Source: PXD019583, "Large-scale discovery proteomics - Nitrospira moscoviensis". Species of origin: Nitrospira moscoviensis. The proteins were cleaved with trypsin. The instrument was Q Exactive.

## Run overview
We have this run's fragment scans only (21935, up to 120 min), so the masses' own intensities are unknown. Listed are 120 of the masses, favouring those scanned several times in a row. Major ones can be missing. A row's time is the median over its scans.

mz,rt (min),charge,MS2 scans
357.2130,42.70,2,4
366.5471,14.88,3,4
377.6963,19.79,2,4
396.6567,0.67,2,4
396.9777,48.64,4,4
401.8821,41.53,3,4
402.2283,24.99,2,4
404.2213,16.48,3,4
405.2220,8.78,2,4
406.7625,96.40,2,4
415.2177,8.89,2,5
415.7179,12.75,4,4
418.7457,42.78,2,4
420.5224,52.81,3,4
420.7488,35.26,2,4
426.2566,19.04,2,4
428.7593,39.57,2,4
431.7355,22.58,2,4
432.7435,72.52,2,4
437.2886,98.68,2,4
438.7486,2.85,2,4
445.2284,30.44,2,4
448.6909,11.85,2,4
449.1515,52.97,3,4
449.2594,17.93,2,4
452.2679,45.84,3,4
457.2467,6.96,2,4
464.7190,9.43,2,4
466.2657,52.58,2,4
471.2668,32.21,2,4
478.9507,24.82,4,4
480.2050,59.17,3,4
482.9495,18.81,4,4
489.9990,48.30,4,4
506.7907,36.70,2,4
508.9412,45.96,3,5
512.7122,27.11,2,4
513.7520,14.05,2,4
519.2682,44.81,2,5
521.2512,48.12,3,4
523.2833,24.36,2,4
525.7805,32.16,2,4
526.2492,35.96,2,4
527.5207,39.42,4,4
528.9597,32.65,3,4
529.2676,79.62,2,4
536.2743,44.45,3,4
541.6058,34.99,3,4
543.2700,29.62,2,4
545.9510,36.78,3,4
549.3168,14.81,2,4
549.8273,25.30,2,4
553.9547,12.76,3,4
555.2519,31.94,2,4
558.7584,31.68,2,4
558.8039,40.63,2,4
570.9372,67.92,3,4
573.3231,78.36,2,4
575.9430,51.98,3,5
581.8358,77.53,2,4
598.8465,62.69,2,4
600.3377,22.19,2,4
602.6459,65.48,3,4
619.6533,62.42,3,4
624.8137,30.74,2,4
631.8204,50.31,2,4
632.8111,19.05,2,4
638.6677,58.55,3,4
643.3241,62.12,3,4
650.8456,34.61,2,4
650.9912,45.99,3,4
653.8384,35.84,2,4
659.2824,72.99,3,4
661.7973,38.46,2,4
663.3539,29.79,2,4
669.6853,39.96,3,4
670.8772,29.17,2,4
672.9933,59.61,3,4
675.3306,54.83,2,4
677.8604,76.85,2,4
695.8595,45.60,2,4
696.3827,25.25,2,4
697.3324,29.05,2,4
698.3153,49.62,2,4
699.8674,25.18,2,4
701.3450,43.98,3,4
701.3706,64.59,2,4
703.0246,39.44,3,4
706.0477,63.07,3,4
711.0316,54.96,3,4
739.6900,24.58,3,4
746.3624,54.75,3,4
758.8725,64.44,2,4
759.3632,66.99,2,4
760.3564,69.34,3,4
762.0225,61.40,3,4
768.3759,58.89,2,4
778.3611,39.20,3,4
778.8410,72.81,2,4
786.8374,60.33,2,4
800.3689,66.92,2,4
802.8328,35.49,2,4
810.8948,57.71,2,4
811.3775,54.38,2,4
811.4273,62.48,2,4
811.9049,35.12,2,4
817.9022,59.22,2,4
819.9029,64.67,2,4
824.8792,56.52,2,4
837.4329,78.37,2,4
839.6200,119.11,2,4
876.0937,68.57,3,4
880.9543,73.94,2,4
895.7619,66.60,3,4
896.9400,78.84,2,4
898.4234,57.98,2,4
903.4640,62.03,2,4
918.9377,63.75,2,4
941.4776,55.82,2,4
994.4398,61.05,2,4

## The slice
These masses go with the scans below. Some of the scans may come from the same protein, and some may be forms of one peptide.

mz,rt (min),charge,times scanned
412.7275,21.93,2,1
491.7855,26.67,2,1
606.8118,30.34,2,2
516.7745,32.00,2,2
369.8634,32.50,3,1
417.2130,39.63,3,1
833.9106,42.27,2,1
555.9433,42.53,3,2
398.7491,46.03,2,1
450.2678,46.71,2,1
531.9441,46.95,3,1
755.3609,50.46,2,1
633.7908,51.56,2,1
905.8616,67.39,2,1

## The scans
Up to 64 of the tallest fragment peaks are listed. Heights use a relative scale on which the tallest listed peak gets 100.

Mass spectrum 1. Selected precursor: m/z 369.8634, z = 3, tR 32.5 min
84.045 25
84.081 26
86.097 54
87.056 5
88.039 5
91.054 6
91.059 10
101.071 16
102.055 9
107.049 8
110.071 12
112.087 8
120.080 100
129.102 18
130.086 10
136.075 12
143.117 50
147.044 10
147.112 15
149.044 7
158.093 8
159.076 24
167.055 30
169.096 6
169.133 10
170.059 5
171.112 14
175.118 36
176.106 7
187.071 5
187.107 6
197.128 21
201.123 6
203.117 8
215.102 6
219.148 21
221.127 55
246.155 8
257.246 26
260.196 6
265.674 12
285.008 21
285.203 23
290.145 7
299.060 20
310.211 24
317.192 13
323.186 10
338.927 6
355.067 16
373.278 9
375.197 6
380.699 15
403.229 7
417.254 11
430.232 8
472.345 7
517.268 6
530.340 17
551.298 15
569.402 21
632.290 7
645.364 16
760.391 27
Ranking:
- TFVDDLNRK (0.99)
Peak assignments:
84.045 25 n/a
84.081 26 imm K-NH3
86.097 54 imm L/I
87.056 5 imm N
88.039 5 imm D
91.054 6 n/a
91.059 10 n/a
101.071 16 n/a
102.055 9 n/a
107.049 8 n/a
110.071 12 n/a
112.087 8 imm R-NH3
120.080 100 imm F
129.102 18 y1-H2O
130.086 10 y1-NH3
136.075 12 n/a
143.117 50 n/a
147.044 10 n/a
147.112 15 y1
149.044 7 n/a
158.093 8 n/a
159.076 24 n/a
167.055 30 n/a
169.096 6 n/a
169.133 10 n/a
170.059 5 n/a
171.112 14 n/a
175.118 36 n/a
176.106 7 n/a
187.071 5 n/a
187.107 6 n/a
197.128 21 n/a
201.123 6 n/a
203.117 8 n/a
215.102 6 n/a
219.148 21 n/a
221.127 55 a2
246.155 8 n/a
257.246 26 n/a
260.196 6 n/a
265.674 12 y4++
285.008 21 n/a
285.203 23 y2-H2O
290.145 7 n/a
299.060 20 n/a
310.211 24 n/a
317.192 13 n/a
323.186 10 y5++
338.927 6 n/a
355.067 16 n/a
373.278 9 n/a
375.197 6 n/a
380.699 15 y6++
403.229 7 n/a
417.254 11 y3
430.232 8 y7++
472.345 7 n/a
517.268 6 n/a
530.340 17 y4
551.298 15 n/a
569.402 21 n/a
632.290 7 n/a
645.364 16 y5
760.391 27 y6

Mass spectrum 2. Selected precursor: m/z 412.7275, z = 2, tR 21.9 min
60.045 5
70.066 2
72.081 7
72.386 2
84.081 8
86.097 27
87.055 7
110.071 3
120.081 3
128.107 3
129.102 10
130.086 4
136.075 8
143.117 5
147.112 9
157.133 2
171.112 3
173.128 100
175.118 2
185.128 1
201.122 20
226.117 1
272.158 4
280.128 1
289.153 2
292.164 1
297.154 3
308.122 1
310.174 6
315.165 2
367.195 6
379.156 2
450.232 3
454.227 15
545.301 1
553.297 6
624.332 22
Ranking:
- SLAVSGYK (0.99)
Peak assignments:
60.045 5 a1
70.066 2 n/a
72.081 7 imm V
72.386 2 n/a
84.081 8 imm K-NH3
86.097 27 imm L/I
87.055 7 n/a
110.071 3 n/a
120.081 3 n/a
128.107 3 n/a
129.102 10 y1-H2O
130.086 4 y1-NH3
136.075 8 imm Y
143.117 5 internal-AV-CO
147.112 9 y1
157.133 2 internal-LA-CO
171.112 3 internal-AV
173.128 100 a2
175.118 2 n/a
185.128 1 internal-LA
201.122 20 b2
226.117 1 n/a
272.158 4 b3
280.128 1 n/a
289.153 2 n/a
292.164 1 y2-H2O
297.154 3 n/a
308.122 1 internal-SGY
310.174 6 y2
315.165 2 internal-AVSG
367.195 6 y3
379.156 2 n/a
450.232 3 n/a
454.227 15 y4
545.301 1 n/a
553.297 6 y5
624.332 22 y6

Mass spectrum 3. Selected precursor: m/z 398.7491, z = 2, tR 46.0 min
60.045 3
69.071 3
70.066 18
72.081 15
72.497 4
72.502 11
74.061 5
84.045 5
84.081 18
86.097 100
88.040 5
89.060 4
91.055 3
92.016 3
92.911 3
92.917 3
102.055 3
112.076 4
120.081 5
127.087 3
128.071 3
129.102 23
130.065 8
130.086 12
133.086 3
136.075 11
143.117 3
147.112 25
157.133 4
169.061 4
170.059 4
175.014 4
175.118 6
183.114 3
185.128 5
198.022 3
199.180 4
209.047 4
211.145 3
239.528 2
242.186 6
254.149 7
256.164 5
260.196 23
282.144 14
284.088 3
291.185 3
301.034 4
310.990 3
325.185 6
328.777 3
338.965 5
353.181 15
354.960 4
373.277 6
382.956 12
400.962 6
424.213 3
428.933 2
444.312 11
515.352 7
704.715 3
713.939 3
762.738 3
Ranking: no peptide assigned

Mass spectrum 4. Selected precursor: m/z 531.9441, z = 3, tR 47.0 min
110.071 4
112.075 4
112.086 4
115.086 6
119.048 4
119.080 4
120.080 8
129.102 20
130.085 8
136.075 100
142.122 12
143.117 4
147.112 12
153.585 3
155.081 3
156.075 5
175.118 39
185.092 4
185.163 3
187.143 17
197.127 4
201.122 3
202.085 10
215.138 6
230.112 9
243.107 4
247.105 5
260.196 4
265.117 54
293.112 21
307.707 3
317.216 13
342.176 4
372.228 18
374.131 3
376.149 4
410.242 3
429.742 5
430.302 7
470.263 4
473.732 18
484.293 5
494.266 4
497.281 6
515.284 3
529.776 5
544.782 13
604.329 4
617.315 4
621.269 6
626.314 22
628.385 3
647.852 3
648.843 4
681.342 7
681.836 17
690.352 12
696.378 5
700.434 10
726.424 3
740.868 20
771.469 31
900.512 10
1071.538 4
Ranking:
- ITQYTEDELLGRR (0.99)
Peak assignments:
110.071 4 n/a
112.075 4 n/a
112.086 4 imm R-NH3
115.086 6 n/a
119.048 4 n/a
119.080 4 n/a
120.080 8 n/a
129.102 20 n/a
130.085 8 n/a
136.075 100 imm Y
142.122 12 n/a
143.117 4 n/a
147.112 12 n/a
153.585 3 n/a
155.081 3 n/a
156.075 5 n/a
175.118 39 y1
185.092 4 n/a
185.163 3 n/a
187.143 17 a2
197.127 4 b2-H2O
201.122 3 n/a
202.085 10 n/a
215.138 6 b2
230.112 9 internal-TQ
243.107 4 n/a
247.105 5 internal-YT-H2O
260.196 4 n/a
265.117 54 internal-YT
293.112 21 n/a
307.707 3 y5++
317.216 13 n/a
342.176 4 n/a
372.228 18 y6++
374.131 3 n/a
376.149 4 n/a
410.242 3 n/a
429.742 5 y7++
430.302 7 n/a
470.263 4 n/a
473.732 18 n/a
484.293 5 y4-NH3
494.266 4 y8++
497.281 6 n/a
515.284 3 n/a
529.776 5 n/a
544.782 13 y9++
604.329 4 n/a
617.315 4 y10-H2O++
621.269 6 n/a
626.314 22 y10++
628.385 3 n/a
647.852 3 n/a
648.843 4 n/a
681.342 7 y11-H2O++
681.836 17 y11-NH3++
690.352 12 y11++
696.378 5 n/a
700.434 10 n/a
726.424 3 y6-NH3
740.868 20 y12++
771.469 31 n/a
900.512 10 n/a
1071.538 4 y9-NH3

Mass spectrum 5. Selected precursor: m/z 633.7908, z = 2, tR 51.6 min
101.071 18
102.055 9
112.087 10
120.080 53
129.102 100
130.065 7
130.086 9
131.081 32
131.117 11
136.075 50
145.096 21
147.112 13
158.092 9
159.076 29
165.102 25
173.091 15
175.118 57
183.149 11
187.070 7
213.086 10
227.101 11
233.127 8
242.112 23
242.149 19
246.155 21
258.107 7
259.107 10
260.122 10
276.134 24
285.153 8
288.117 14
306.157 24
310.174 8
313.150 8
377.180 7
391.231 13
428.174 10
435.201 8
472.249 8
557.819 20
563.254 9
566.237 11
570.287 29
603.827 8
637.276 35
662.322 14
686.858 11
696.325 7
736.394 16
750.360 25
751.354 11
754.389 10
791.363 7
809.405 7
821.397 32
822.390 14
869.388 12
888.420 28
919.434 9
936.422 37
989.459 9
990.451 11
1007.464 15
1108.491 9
Ranking:
- SATADALAMEMR (0.99)
Peak assignments:
101.071 18 n/a
102.055 9 imm E
112.087 10 imm R-NH3
120.080 53 n/a
129.102 100 n/a
130.065 7 n/a
130.086 9 n/a
131.081 32 a2
131.117 11 n/a
136.075 50 n/a
145.096 21 n/a
147.112 13 n/a
158.092 9 y1-NH3
159.076 29 b2
165.102 25 n/a
173.091 15 n/a
175.118 57 y1
183.149 11 n/a
187.070 7 n/a
213.086 10 n/a
227.101 11 n/a
233.127 8 n/a
242.112 23 b3-H2O
242.149 19 n/a
246.155 21 n/a
258.107 7 internal-ADA
259.107 10 n/a
260.122 10 b3
276.134 24 n/a
285.153 8 n/a
288.117 14 internal-TAD
306.157 24 y2
310.174 8 n/a
313.150 8 b4-H2O
377.180 7 n/a
391.231 13 n/a
428.174 10 b5-H2O
435.201 8 y3
472.249 8 n/a
557.819 20 n/a
563.254 9 n/a
566.237 11 y4
570.287 29 n/a
603.827 8 n/a
637.276 35 y5
662.322 14 n/a
686.858 11 n/a
696.325 7 n/a
736.394 16 n/a
750.360 25 y6
751.354 11 n/a
754.389 10 n/a
791.363 7 n/a
809.405 7 n/a
821.397 32 y7
822.390 14 n/a
869.388 12 n/a
888.420 28 n/a
919.434 9 n/a
936.422 37 y8
989.459 9 y9-H2O
990.451 11 n/a
1007.464 15 y9
1108.491 9 n/a

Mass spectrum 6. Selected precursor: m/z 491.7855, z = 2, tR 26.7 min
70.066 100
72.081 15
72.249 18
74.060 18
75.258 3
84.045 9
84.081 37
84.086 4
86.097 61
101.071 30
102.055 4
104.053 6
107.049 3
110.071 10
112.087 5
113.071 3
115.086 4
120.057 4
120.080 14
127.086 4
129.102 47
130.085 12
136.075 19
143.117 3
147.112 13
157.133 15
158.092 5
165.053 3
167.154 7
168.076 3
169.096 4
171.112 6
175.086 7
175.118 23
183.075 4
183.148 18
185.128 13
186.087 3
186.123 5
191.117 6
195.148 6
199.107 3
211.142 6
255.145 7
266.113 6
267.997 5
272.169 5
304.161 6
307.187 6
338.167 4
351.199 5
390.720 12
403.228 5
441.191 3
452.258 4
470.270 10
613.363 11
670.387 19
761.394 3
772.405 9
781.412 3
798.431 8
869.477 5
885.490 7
Ranking:
- LAQGPLVER (0.99)
Peak assignments:
70.066 100 imm P
72.081 15 imm V
72.249 18 n/a
74.060 18 n/a
75.258 3 n/a
84.045 9 imm E-H2O
84.081 37 n/a
84.086 4 n/a
86.097 61 imm L/I
101.071 30 imm Q
102.055 4 imm E
104.053 6 n/a
107.049 3 n/a
110.071 10 n/a
112.087 5 imm R-NH3
113.071 3 n/a
115.086 4 n/a
120.057 4 n/a
120.080 14 n/a
127.086 4 n/a
129.102 47 n/a
130.085 12 n/a
136.075 19 n/a
143.117 3 n/a
147.112 13 n/a
157.133 15 a2
158.092 5 y1-NH3
165.053 3 n/a
167.154 7 n/a
168.076 3 n/a
169.096 4 n/a
171.112 6 n/a
175.086 7 n/a
175.118 23 y1
183.075 4 n/a
183.148 18 internal-PL-CO
185.128 13 b2
186.087 3 internal-QG
186.123 5 n/a
191.117 6 n/a
195.148 6 n/a
199.107 3 n/a
211.142 6 internal-PL
255.145 7 n/a
266.113 6 n/a
267.997 5 n/a
272.169 5 n/a
304.161 6 y2
307.187 6 y5++
338.167 4 n/a
351.199 5 n/a
390.720 12 y7-H2O++
403.228 5 y3
441.191 3 n/a
452.258 4 n/a
470.270 10 n/a
613.363 11 y5
670.387 19 y6
761.394 3 n/a
772.405 9 n/a
781.412 3 y7-NH3
798.431 8 n/a
869.477 5 y8
885.490 7 n/a

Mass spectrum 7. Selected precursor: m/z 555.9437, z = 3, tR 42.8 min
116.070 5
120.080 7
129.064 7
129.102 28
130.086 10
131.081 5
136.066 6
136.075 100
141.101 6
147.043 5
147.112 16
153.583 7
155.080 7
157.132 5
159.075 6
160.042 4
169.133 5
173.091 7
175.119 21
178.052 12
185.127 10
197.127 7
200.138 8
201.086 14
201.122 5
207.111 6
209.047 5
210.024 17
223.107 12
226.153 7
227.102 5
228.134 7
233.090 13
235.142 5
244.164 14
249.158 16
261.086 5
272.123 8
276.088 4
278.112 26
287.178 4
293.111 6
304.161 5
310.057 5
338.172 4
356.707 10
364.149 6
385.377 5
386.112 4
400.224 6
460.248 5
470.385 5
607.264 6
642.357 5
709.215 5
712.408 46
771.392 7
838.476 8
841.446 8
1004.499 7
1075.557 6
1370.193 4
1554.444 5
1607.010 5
Ranking:
- YNLAEAYEPTNPKR (0.90)
Peak assignments:
116.070 5 n/a
120.080 7 n/a
129.064 7 n/a
129.102 28 n/a
130.086 10 n/a
131.081 5 n/a
136.066 6 n/a
136.075 100 imm Y
141.101 6 n/a
147.043 5 n/a
147.112 16 n/a
153.583 7 n/a
155.080 7 n/a
157.132 5 n/a
159.075 6 n/a
160.042 4 n/a
169.133 5 n/a
173.091 7 n/a
175.119 21 y1
178.052 12 n/a
185.127 10 n/a
197.127 7 n/a
200.138 8 n/a
201.086 14 n/a
201.122 5 n/a
207.111 6 n/a
209.047 5 n/a
210.024 17 n/a
223.107 12 n/a
226.153 7 n/a
227.102 5 n/a
228.134 7 n/a
233.090 13 n/a
235.142 5 n/a
244.164 14 n/a
249.158 16 n/a
261.086 5 b2-NH3
272.123 8 internal-AEA
276.088 4 n/a
278.112 26 b2
287.178 4 n/a
293.111 6 n/a
304.161 5 n/a
310.057 5 n/a
338.172 4 n/a
356.707 10 y6++
364.149 6 internal-EAY
385.377 5 n/a
386.112 4 n/a
400.224 6 n/a
460.248 5 n/a
470.385 5 n/a
607.264 6 n/a
642.357 5 n/a
709.215 5 n/a
712.408 46 y6
771.392 7 n/a
838.476 8 n/a
841.446 8 y7
1004.499 7 y8
1075.557 6 y9
1370.193 4 n/a
1554.444 5 n/a
1607.010 5 n/a

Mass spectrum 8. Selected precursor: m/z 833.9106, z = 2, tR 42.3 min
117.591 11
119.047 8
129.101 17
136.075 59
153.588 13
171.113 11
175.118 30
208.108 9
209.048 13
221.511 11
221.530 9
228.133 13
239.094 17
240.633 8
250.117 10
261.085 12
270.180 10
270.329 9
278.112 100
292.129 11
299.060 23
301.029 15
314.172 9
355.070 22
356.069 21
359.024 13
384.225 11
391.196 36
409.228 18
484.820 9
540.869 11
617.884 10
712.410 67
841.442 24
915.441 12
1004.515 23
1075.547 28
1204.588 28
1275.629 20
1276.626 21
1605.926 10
Ranking:
- YNLAEAYEPTNPKR isolated at M+1 (0.99)
Peak assignments:
117.591 11 n/a
119.047 8 n/a
129.101 17 n/a
136.075 59 imm Y
153.588 13 n/a
171.113 11 n/a
175.118 30 y1
208.108 9 n/a
209.048 13 n/a
221.511 11 n/a
221.530 9 n/a
228.133 13 internal-NL
239.094 17 n/a
240.633 8 n/a
250.117 10 a2
261.085 12 b2-NH3
270.180 10 n/a
270.329 9 n/a
278.112 100 b2
292.129 11 n/a
299.060 23 n/a
301.029 15 n/a
314.172 9 internal-LAE
355.070 22 n/a
356.069 21 n/a
359.024 13 n/a
384.225 11 n/a
391.196 36 b3
409.228 18 n/a
484.820 9 n/a
540.869 11 n/a
617.884 10 n/a
712.410 67 y6
841.442 24 y7
915.441 12 n/a
1004.515 23 y8
1075.547 28 y9
1204.588 28 y10
1275.629 20 y11
1276.626 21 y11 isotope
1605.926 10 n/a

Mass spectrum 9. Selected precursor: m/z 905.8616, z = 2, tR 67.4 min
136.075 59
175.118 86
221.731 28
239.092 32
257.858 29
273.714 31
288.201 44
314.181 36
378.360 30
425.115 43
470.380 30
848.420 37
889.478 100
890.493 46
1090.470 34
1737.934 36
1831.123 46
Ranking: unassigned

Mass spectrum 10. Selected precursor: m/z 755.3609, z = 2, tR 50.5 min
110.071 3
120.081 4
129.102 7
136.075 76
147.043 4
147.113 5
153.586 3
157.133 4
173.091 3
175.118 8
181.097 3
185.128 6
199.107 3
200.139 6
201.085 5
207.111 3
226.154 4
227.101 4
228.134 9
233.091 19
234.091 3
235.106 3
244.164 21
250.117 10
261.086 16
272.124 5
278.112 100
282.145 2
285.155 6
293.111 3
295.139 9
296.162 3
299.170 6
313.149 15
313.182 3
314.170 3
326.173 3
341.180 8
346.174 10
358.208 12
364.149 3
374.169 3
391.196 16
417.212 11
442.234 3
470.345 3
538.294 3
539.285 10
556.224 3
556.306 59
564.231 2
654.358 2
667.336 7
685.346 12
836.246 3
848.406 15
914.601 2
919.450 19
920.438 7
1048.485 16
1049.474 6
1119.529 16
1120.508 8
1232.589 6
Relative to scan 7, the neutral mass is about 156.10 Da lighter. The peaks in common include that scan's b2. Moved by the same mass: that scan's y6 to 556.31 (y5 here), y7 to 685.35 (y6 here), y8 to 848.41 (y7 here), y9 to 919.45 (y8 here).
Ranking:
- YNLAEAYEPTNPK (0.99)
Peak assignments:
110.071 3 n/a
120.081 4 n/a
129.102 7 y1-H2O
136.075 76 imm Y
147.043 4 n/a
147.113 5 y1
153.586 3 n/a
157.133 4 internal-LA-CO
173.091 3 internal-AE-CO
175.118 8 n/a
181.097 3 internal-PT-H2O
185.128 6 internal-LA
199.107 3 internal-PT
200.139 6 internal-NL-CO
201.085 5 internal-AE
207.111 3 internal-AY-CO
226.154 4 y2-H2O
227.101 4 internal-EP
228.134 9 internal-NL
233.091 19 n/a
234.091 3 n/a
235.106 3 internal-AY
244.164 21 y2
250.117 10 a2
261.086 16 b2-NH3
272.124 5 internal-AEA
278.112 100 b2
282.145 2 n/a
285.155 6 n/a
293.111 3 internal-YE
295.139 9 internal-PTN-H2O
296.162 3 n/a
299.170 6 internal-NLA
313.149 15 internal-PTN
313.182 3 n/a
314.170 3 internal-LAE
326.173 3 n/a
341.180 8 y3-NH3
346.174 10 n/a
358.208 12 y3
364.149 3 internal-EAY
374.169 3 b3-NH3
391.196 16 b3
417.212 11 n/a
442.234 3 y4-NH3
470.345 3 n/a
538.294 3 y5-H2O
539.285 10 y5-NH3
556.224 3 n/a
556.306 59 y5
564.231 2 n/a
654.358 2 n/a
667.336 7 y6-H2O
685.346 12 y6
836.246 3 n/a
848.406 15 y7
914.601 2 n/a
919.450 19 y8
920.438 7 n/a
1048.485 16 y9
1049.474 6 n/a
1119.529 16 y10
1120.508 8 n/a
1232.589 6 n/a

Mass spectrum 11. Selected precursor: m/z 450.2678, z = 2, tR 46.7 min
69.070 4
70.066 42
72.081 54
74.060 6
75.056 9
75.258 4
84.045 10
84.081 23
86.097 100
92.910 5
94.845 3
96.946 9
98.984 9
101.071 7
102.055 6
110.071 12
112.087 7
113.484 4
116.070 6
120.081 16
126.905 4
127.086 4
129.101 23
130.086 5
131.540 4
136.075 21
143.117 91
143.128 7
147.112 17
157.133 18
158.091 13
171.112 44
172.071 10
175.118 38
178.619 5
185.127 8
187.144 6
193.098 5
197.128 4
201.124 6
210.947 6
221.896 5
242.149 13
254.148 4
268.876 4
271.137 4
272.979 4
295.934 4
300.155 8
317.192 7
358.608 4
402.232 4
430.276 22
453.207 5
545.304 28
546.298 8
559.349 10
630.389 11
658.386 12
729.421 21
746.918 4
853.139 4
Ranking:
- GIALDLAAR (0.99)
Peak assignments:
69.070 4 n/a
70.066 42 n/a
72.081 54 n/a
74.060 6 n/a
75.056 9 n/a
75.258 4 n/a
84.045 10 n/a
84.081 23 n/a
86.097 100 imm L/I
92.910 5 n/a
94.845 3 n/a
96.946 9 n/a
98.984 9 n/a
101.071 7 n/a
102.055 6 n/a
110.071 12 n/a
112.087 7 imm R-NH3
113.484 4 n/a
116.070 6 n/a
120.081 16 n/a
126.905 4 n/a
127.086 4 n/a
129.101 23 n/a
130.086 5 n/a
131.540 4 n/a
136.075 21 n/a
143.117 91 a2
143.128 7 n/a
147.112 17 n/a
157.133 18 internal-IA-CO
158.091 13 y1-NH3
171.112 44 b2
172.071 10 n/a
175.118 38 y1
178.619 5 n/a
185.127 8 internal-IA
187.144 6 n/a
193.098 5 n/a
197.128 4 n/a
201.124 6 n/a
210.947 6 n/a
221.896 5 n/a
242.149 13 b3
254.148 4 n/a
268.876 4 n/a
271.137 4 n/a
272.979 4 n/a
295.934 4 n/a
300.155 8 internal-ALD
317.192 7 y3
358.608 4 n/a
402.232 4 n/a
430.276 22 y4
453.207 5 n/a
545.304 28 y5
546.298 8 n/a
559.349 10 n/a
630.389 11 n/a
658.386 12 y6
729.421 21 y7
746.918 4 n/a
853.139 4 n/a

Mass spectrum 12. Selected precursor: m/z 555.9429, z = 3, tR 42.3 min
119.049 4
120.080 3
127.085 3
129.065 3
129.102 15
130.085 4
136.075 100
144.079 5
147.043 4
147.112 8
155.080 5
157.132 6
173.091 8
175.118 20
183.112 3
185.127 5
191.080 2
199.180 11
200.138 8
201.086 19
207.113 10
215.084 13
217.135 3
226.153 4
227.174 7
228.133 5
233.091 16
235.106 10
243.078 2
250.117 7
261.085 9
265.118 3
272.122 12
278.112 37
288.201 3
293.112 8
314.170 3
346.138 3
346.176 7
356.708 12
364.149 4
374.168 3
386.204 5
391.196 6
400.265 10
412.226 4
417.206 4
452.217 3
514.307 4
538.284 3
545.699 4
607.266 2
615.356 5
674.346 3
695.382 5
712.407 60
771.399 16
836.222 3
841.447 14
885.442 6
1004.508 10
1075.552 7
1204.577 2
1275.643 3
Same precursor as scan 7 and at about the same time. The peaks in common include that scan's b2, y1, y6, y6++, y7, y8 and y9.
Ranking:
- YNLAEAYEPTNPKR (0.99)
Peak assignments:
119.049 4 n/a
120.080 3 n/a
127.085 3 n/a
129.065 3 n/a
129.102 15 n/a
130.085 4 n/a
136.075 100 imm Y
144.079 5 n/a
147.043 4 n/a
147.112 8 n/a
155.080 5 n/a
157.132 6 internal-LA-CO
173.091 8 internal-AE-CO
175.118 20 y1
183.112 3 n/a
185.127 5 internal-LA
191.080 2 n/a
199.180 11 n/a
200.138 8 internal-NL-CO
201.086 19 internal-AE
207.113 10 internal-AY-CO
215.084 13 n/a
217.135 3 n/a
226.153 4 internal-PK
227.174 7 n/a
228.133 5 internal-NL
233.091 16 n/a
235.106 10 internal-AY
243.078 2 n/a
250.117 7 a2
261.085 9 b2-NH3
265.118 3 internal-YE-CO
272.122 12 internal-AEA
278.112 37 b2
288.201 3 n/a
293.112 8 internal-YE
314.170 3 internal-LAE
346.138 3 internal-EAY-H2O
346.176 7 n/a
356.708 12 y6++
364.149 4 internal-EAY
374.168 3 b3-NH3
386.204 5 n/a
391.196 6 b3
400.265 10 y3
412.226 4 y7-H2O++
417.206 4 n/a
452.217 3 n/a
514.307 4 y4
538.284 3 y9++
545.699 4 n/a
607.266 2 n/a
615.356 5 y5
674.346 3 n/a
695.382 5 y6-NH3
712.407 60 y6
771.399 16 n/a
836.222 3 n/a
841.447 14 y7
885.442 6 n/a
1004.508 10 y8
1075.552 7 y9
1204.577 2 y10
1275.643 3 y11

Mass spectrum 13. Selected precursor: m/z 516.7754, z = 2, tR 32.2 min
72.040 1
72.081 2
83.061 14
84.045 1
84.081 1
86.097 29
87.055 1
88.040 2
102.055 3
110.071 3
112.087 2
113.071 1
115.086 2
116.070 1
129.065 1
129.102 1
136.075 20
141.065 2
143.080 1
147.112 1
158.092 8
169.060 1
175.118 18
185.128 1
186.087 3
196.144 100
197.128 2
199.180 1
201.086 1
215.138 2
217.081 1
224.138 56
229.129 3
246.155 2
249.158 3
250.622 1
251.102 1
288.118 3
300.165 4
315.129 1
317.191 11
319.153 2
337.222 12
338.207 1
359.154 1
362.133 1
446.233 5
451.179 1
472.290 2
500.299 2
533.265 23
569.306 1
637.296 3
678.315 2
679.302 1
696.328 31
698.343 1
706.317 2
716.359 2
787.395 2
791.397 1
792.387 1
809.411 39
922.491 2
Ranking:
- SRQGMRAAR (0.40)
Peak assignments:
72.040 1 n/a
72.081 2 n/a
83.061 14 n/a
84.045 1 imm Q-NH3
84.081 1 n/a
86.097 29 n/a
87.055 1 n/a
88.040 2 n/a
102.055 3 n/a
110.071 3 n/a
112.087 2 imm R-NH3
113.071 1 n/a
115.086 2 n/a
116.070 1 n/a
129.065 1 n/a
129.102 1 n/a
136.075 20 n/a
141.065 2 n/a
143.080 1 n/a
147.112 1 n/a
158.092 8 y1-NH3
169.060 1 n/a
175.118 18 y1
185.128 1 n/a
186.087 3 n/a
196.144 100 n/a
197.128 2 n/a
199.180 1 n/a
201.086 1 n/a
215.138 2 n/a
217.081 1 n/a
224.138 56 n/a
229.129 3 y2-NH3
246.155 2 y2
249.158 3 n/a
250.622 1 n/a
251.102 1 n/a
288.118 3 n/a
300.165 4 y3-NH3
315.129 1 n/a
317.191 11 y3
319.153 2 n/a
337.222 12 n/a
338.207 1 n/a
359.154 1 n/a
362.133 1 n/a
446.233 5 n/a
451.179 1 n/a
472.290 2 n/a
500.299 2 n/a
533.265 23 n/a
569.306 1 n/a
637.296 3 n/a
678.315 2 n/a
679.302 1 n/a
696.328 31 n/a
698.343 1 b6-H2O
706.317 2 n/a
716.359 2 b6
787.395 2 b7
791.397 1 n/a
792.387 1 n/a
809.411 39 n/a
922.491 2 n/a

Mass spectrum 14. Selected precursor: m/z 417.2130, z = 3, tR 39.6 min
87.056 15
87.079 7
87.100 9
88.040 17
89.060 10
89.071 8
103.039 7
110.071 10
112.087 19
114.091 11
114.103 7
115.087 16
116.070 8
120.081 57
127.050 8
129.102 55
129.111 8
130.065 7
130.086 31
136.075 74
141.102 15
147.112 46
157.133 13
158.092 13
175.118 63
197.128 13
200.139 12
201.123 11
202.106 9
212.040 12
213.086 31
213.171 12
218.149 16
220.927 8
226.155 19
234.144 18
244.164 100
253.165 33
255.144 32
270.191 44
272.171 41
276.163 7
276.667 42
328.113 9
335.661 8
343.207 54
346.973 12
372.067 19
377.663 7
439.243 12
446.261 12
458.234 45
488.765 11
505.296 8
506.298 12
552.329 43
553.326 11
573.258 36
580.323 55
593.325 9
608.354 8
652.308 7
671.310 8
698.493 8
Ranking:
- IRFYPDDAPR (0.99)
Peak assignments:
87.056 15 n/a
87.079 7 n/a
87.100 9 n/a
88.040 17 imm D
89.060 10 n/a
89.071 8 n/a
103.039 7 n/a
110.071 10 n/a
112.087 19 imm R-NH3
114.091 11 n/a
114.103 7 n/a
115.087 16 n/a
116.070 8 n/a
120.081 57 imm F
127.050 8 n/a
129.102 55 n/a
129.111 8 n/a
130.065 7 n/a
130.086 31 n/a
136.075 74 imm Y
141.102 15 n/a
147.112 46 n/a
157.133 13 n/a
158.092 13 y1-NH3
175.118 63 y1
197.128 13 n/a
200.139 12 n/a
201.123 11 n/a
202.106 9 n/a
212.040 12 n/a
213.086 31 internal-PD
213.171 12 n/a
218.149 16 n/a
220.927 8 n/a
226.155 19 n/a
234.144 18 n/a
244.164 100 n/a
253.165 33 b2-NH3
255.144 32 y2-NH3
270.191 44 b2
272.171 41 y2
276.163 7 n/a
276.667 42 n/a
328.113 9 internal-PDD
335.661 8 y6++
343.207 54 y3
346.973 12 n/a
372.067 19 n/a
377.663 7 n/a
439.243 12 n/a
446.261 12 n/a
458.234 45 y4
488.765 11 n/a
505.296 8 n/a
506.298 12 n/a
552.329 43 a4
553.326 11 n/a
573.258 36 y5
580.323 55 b4
593.325 9 n/a
608.354 8 n/a
652.308 7 y6-H2O
671.310 8 n/a
698.493 8 n/a

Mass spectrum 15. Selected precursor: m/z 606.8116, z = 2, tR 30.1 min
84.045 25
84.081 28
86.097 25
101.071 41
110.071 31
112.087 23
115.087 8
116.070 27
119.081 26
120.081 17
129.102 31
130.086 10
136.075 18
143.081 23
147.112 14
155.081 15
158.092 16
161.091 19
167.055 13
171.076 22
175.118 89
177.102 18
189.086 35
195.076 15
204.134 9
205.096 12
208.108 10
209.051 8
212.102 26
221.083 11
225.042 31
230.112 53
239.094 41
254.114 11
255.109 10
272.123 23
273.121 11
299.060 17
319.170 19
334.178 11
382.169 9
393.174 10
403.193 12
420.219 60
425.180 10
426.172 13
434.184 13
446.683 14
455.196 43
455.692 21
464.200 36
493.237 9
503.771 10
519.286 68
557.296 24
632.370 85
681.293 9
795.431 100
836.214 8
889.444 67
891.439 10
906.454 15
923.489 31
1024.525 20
Ranking:
- STTQYLVTGSR (0.99)
Peak assignments:
84.045 25 imm Q-NH3
84.081 28 n/a
86.097 25 imm L/I
101.071 41 imm Q
110.071 31 n/a
112.087 23 imm R-NH3
115.087 8 n/a
116.070 27 n/a
119.081 26 n/a
120.081 17 n/a
129.102 31 n/a
130.086 10 n/a
136.075 18 imm Y
143.081 23 n/a
147.112 14 n/a
155.081 15 n/a
158.092 16 y1-NH3
161.091 19 a2
167.055 13 n/a
171.076 22 b2-H2O
175.118 89 y1
177.102 18 n/a
189.086 35 b2
195.076 15 n/a
204.134 9 n/a
205.096 12 n/a
208.108 10 n/a
209.051 8 n/a
212.102 26 internal-TQ-H2O
221.083 11 n/a
225.042 31 n/a
230.112 53 internal-TQ
239.094 41 n/a
254.114 11 n/a
255.109 10 n/a
272.123 23 b3-H2O
273.121 11 n/a
299.060 17 n/a
319.170 19 y3
334.178 11 n/a
382.169 9 n/a
393.174 10 internal-TQY
403.193 12 y4-NH3
420.219 60 y4
425.180 10 n/a
426.172 13 n/a
434.184 13 n/a
446.683 14 n/a
455.196 43 n/a
455.692 21 n/a
464.200 36 n/a
493.237 9 n/a
503.771 10 y9-H2O++
519.286 68 y5
557.296 24 n/a
632.370 85 y6
681.293 9 n/a
795.431 100 y7
836.214 8 n/a
889.444 67 n/a
891.439 10 n/a
906.454 15 y8-NH3
923.489 31 y8
1024.525 20 n/a

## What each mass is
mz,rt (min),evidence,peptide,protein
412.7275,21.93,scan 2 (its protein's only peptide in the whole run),SLAVSGYK,Uncharacterized protein (A0A0K2GGJ7) (rests on one peptide)
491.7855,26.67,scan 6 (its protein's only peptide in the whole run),LAQGPLVER,Putative UDP-4-amino-4-deoxy-L-arabinose--oxoglutarate aminotransferase (A0A0K2GBA3) (rests on one peptide)
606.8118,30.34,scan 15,STTQYLVTGSR,Uncharacterized protein (A0A0K2G711)
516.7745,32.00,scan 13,SRQGMRAAR (only a guess),-
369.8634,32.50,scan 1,TFVDDLNRK,"Putative Vitamin B12 import system, periplasmic binding protein BtuF (A0A0K2GCB6)"
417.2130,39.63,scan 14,IRFYPDDAPR,ppiC
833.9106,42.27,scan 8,YNLAEAYEPTNPKR isolated at M+1,Uncharacterized protein (A0A0K2G711)
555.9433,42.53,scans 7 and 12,YNLAEAYEPTNPKR,Uncharacterized protein (A0A0K2G711)
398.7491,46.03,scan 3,no label,-
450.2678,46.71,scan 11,GIALDLAAR,fabG
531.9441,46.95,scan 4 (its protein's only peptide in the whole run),ITQYTEDELLGRR,Nitrogen regulation protein B (A0A0K2GHC1) (rests on one peptide)
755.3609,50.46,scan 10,YNLAEAYEPTNPK,Uncharacterized protein (A0A0K2G711)
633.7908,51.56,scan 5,SATADALAMEMR,"Putative Vitamin B12 import system, periplasmic binding protein BtuF (A0A0K2GCB6)"
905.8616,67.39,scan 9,no label,-

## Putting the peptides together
- Scans 1 and 5: 2 peptides of Putative Vitamin B12 import system, periplasmic binding protein BtuF (NITMOv2_1827, A0A0K2GCB6). These scans cover residues 22-30 and 144-155 of its 290 residues.
- Scans 7, 8, 10, 12 and 15: 3 peptides of Uncharacterized protein (NITMOv2_0210, A0A0K2G711). These scans cover residues 155-165 and 334-347 of its 381 residues.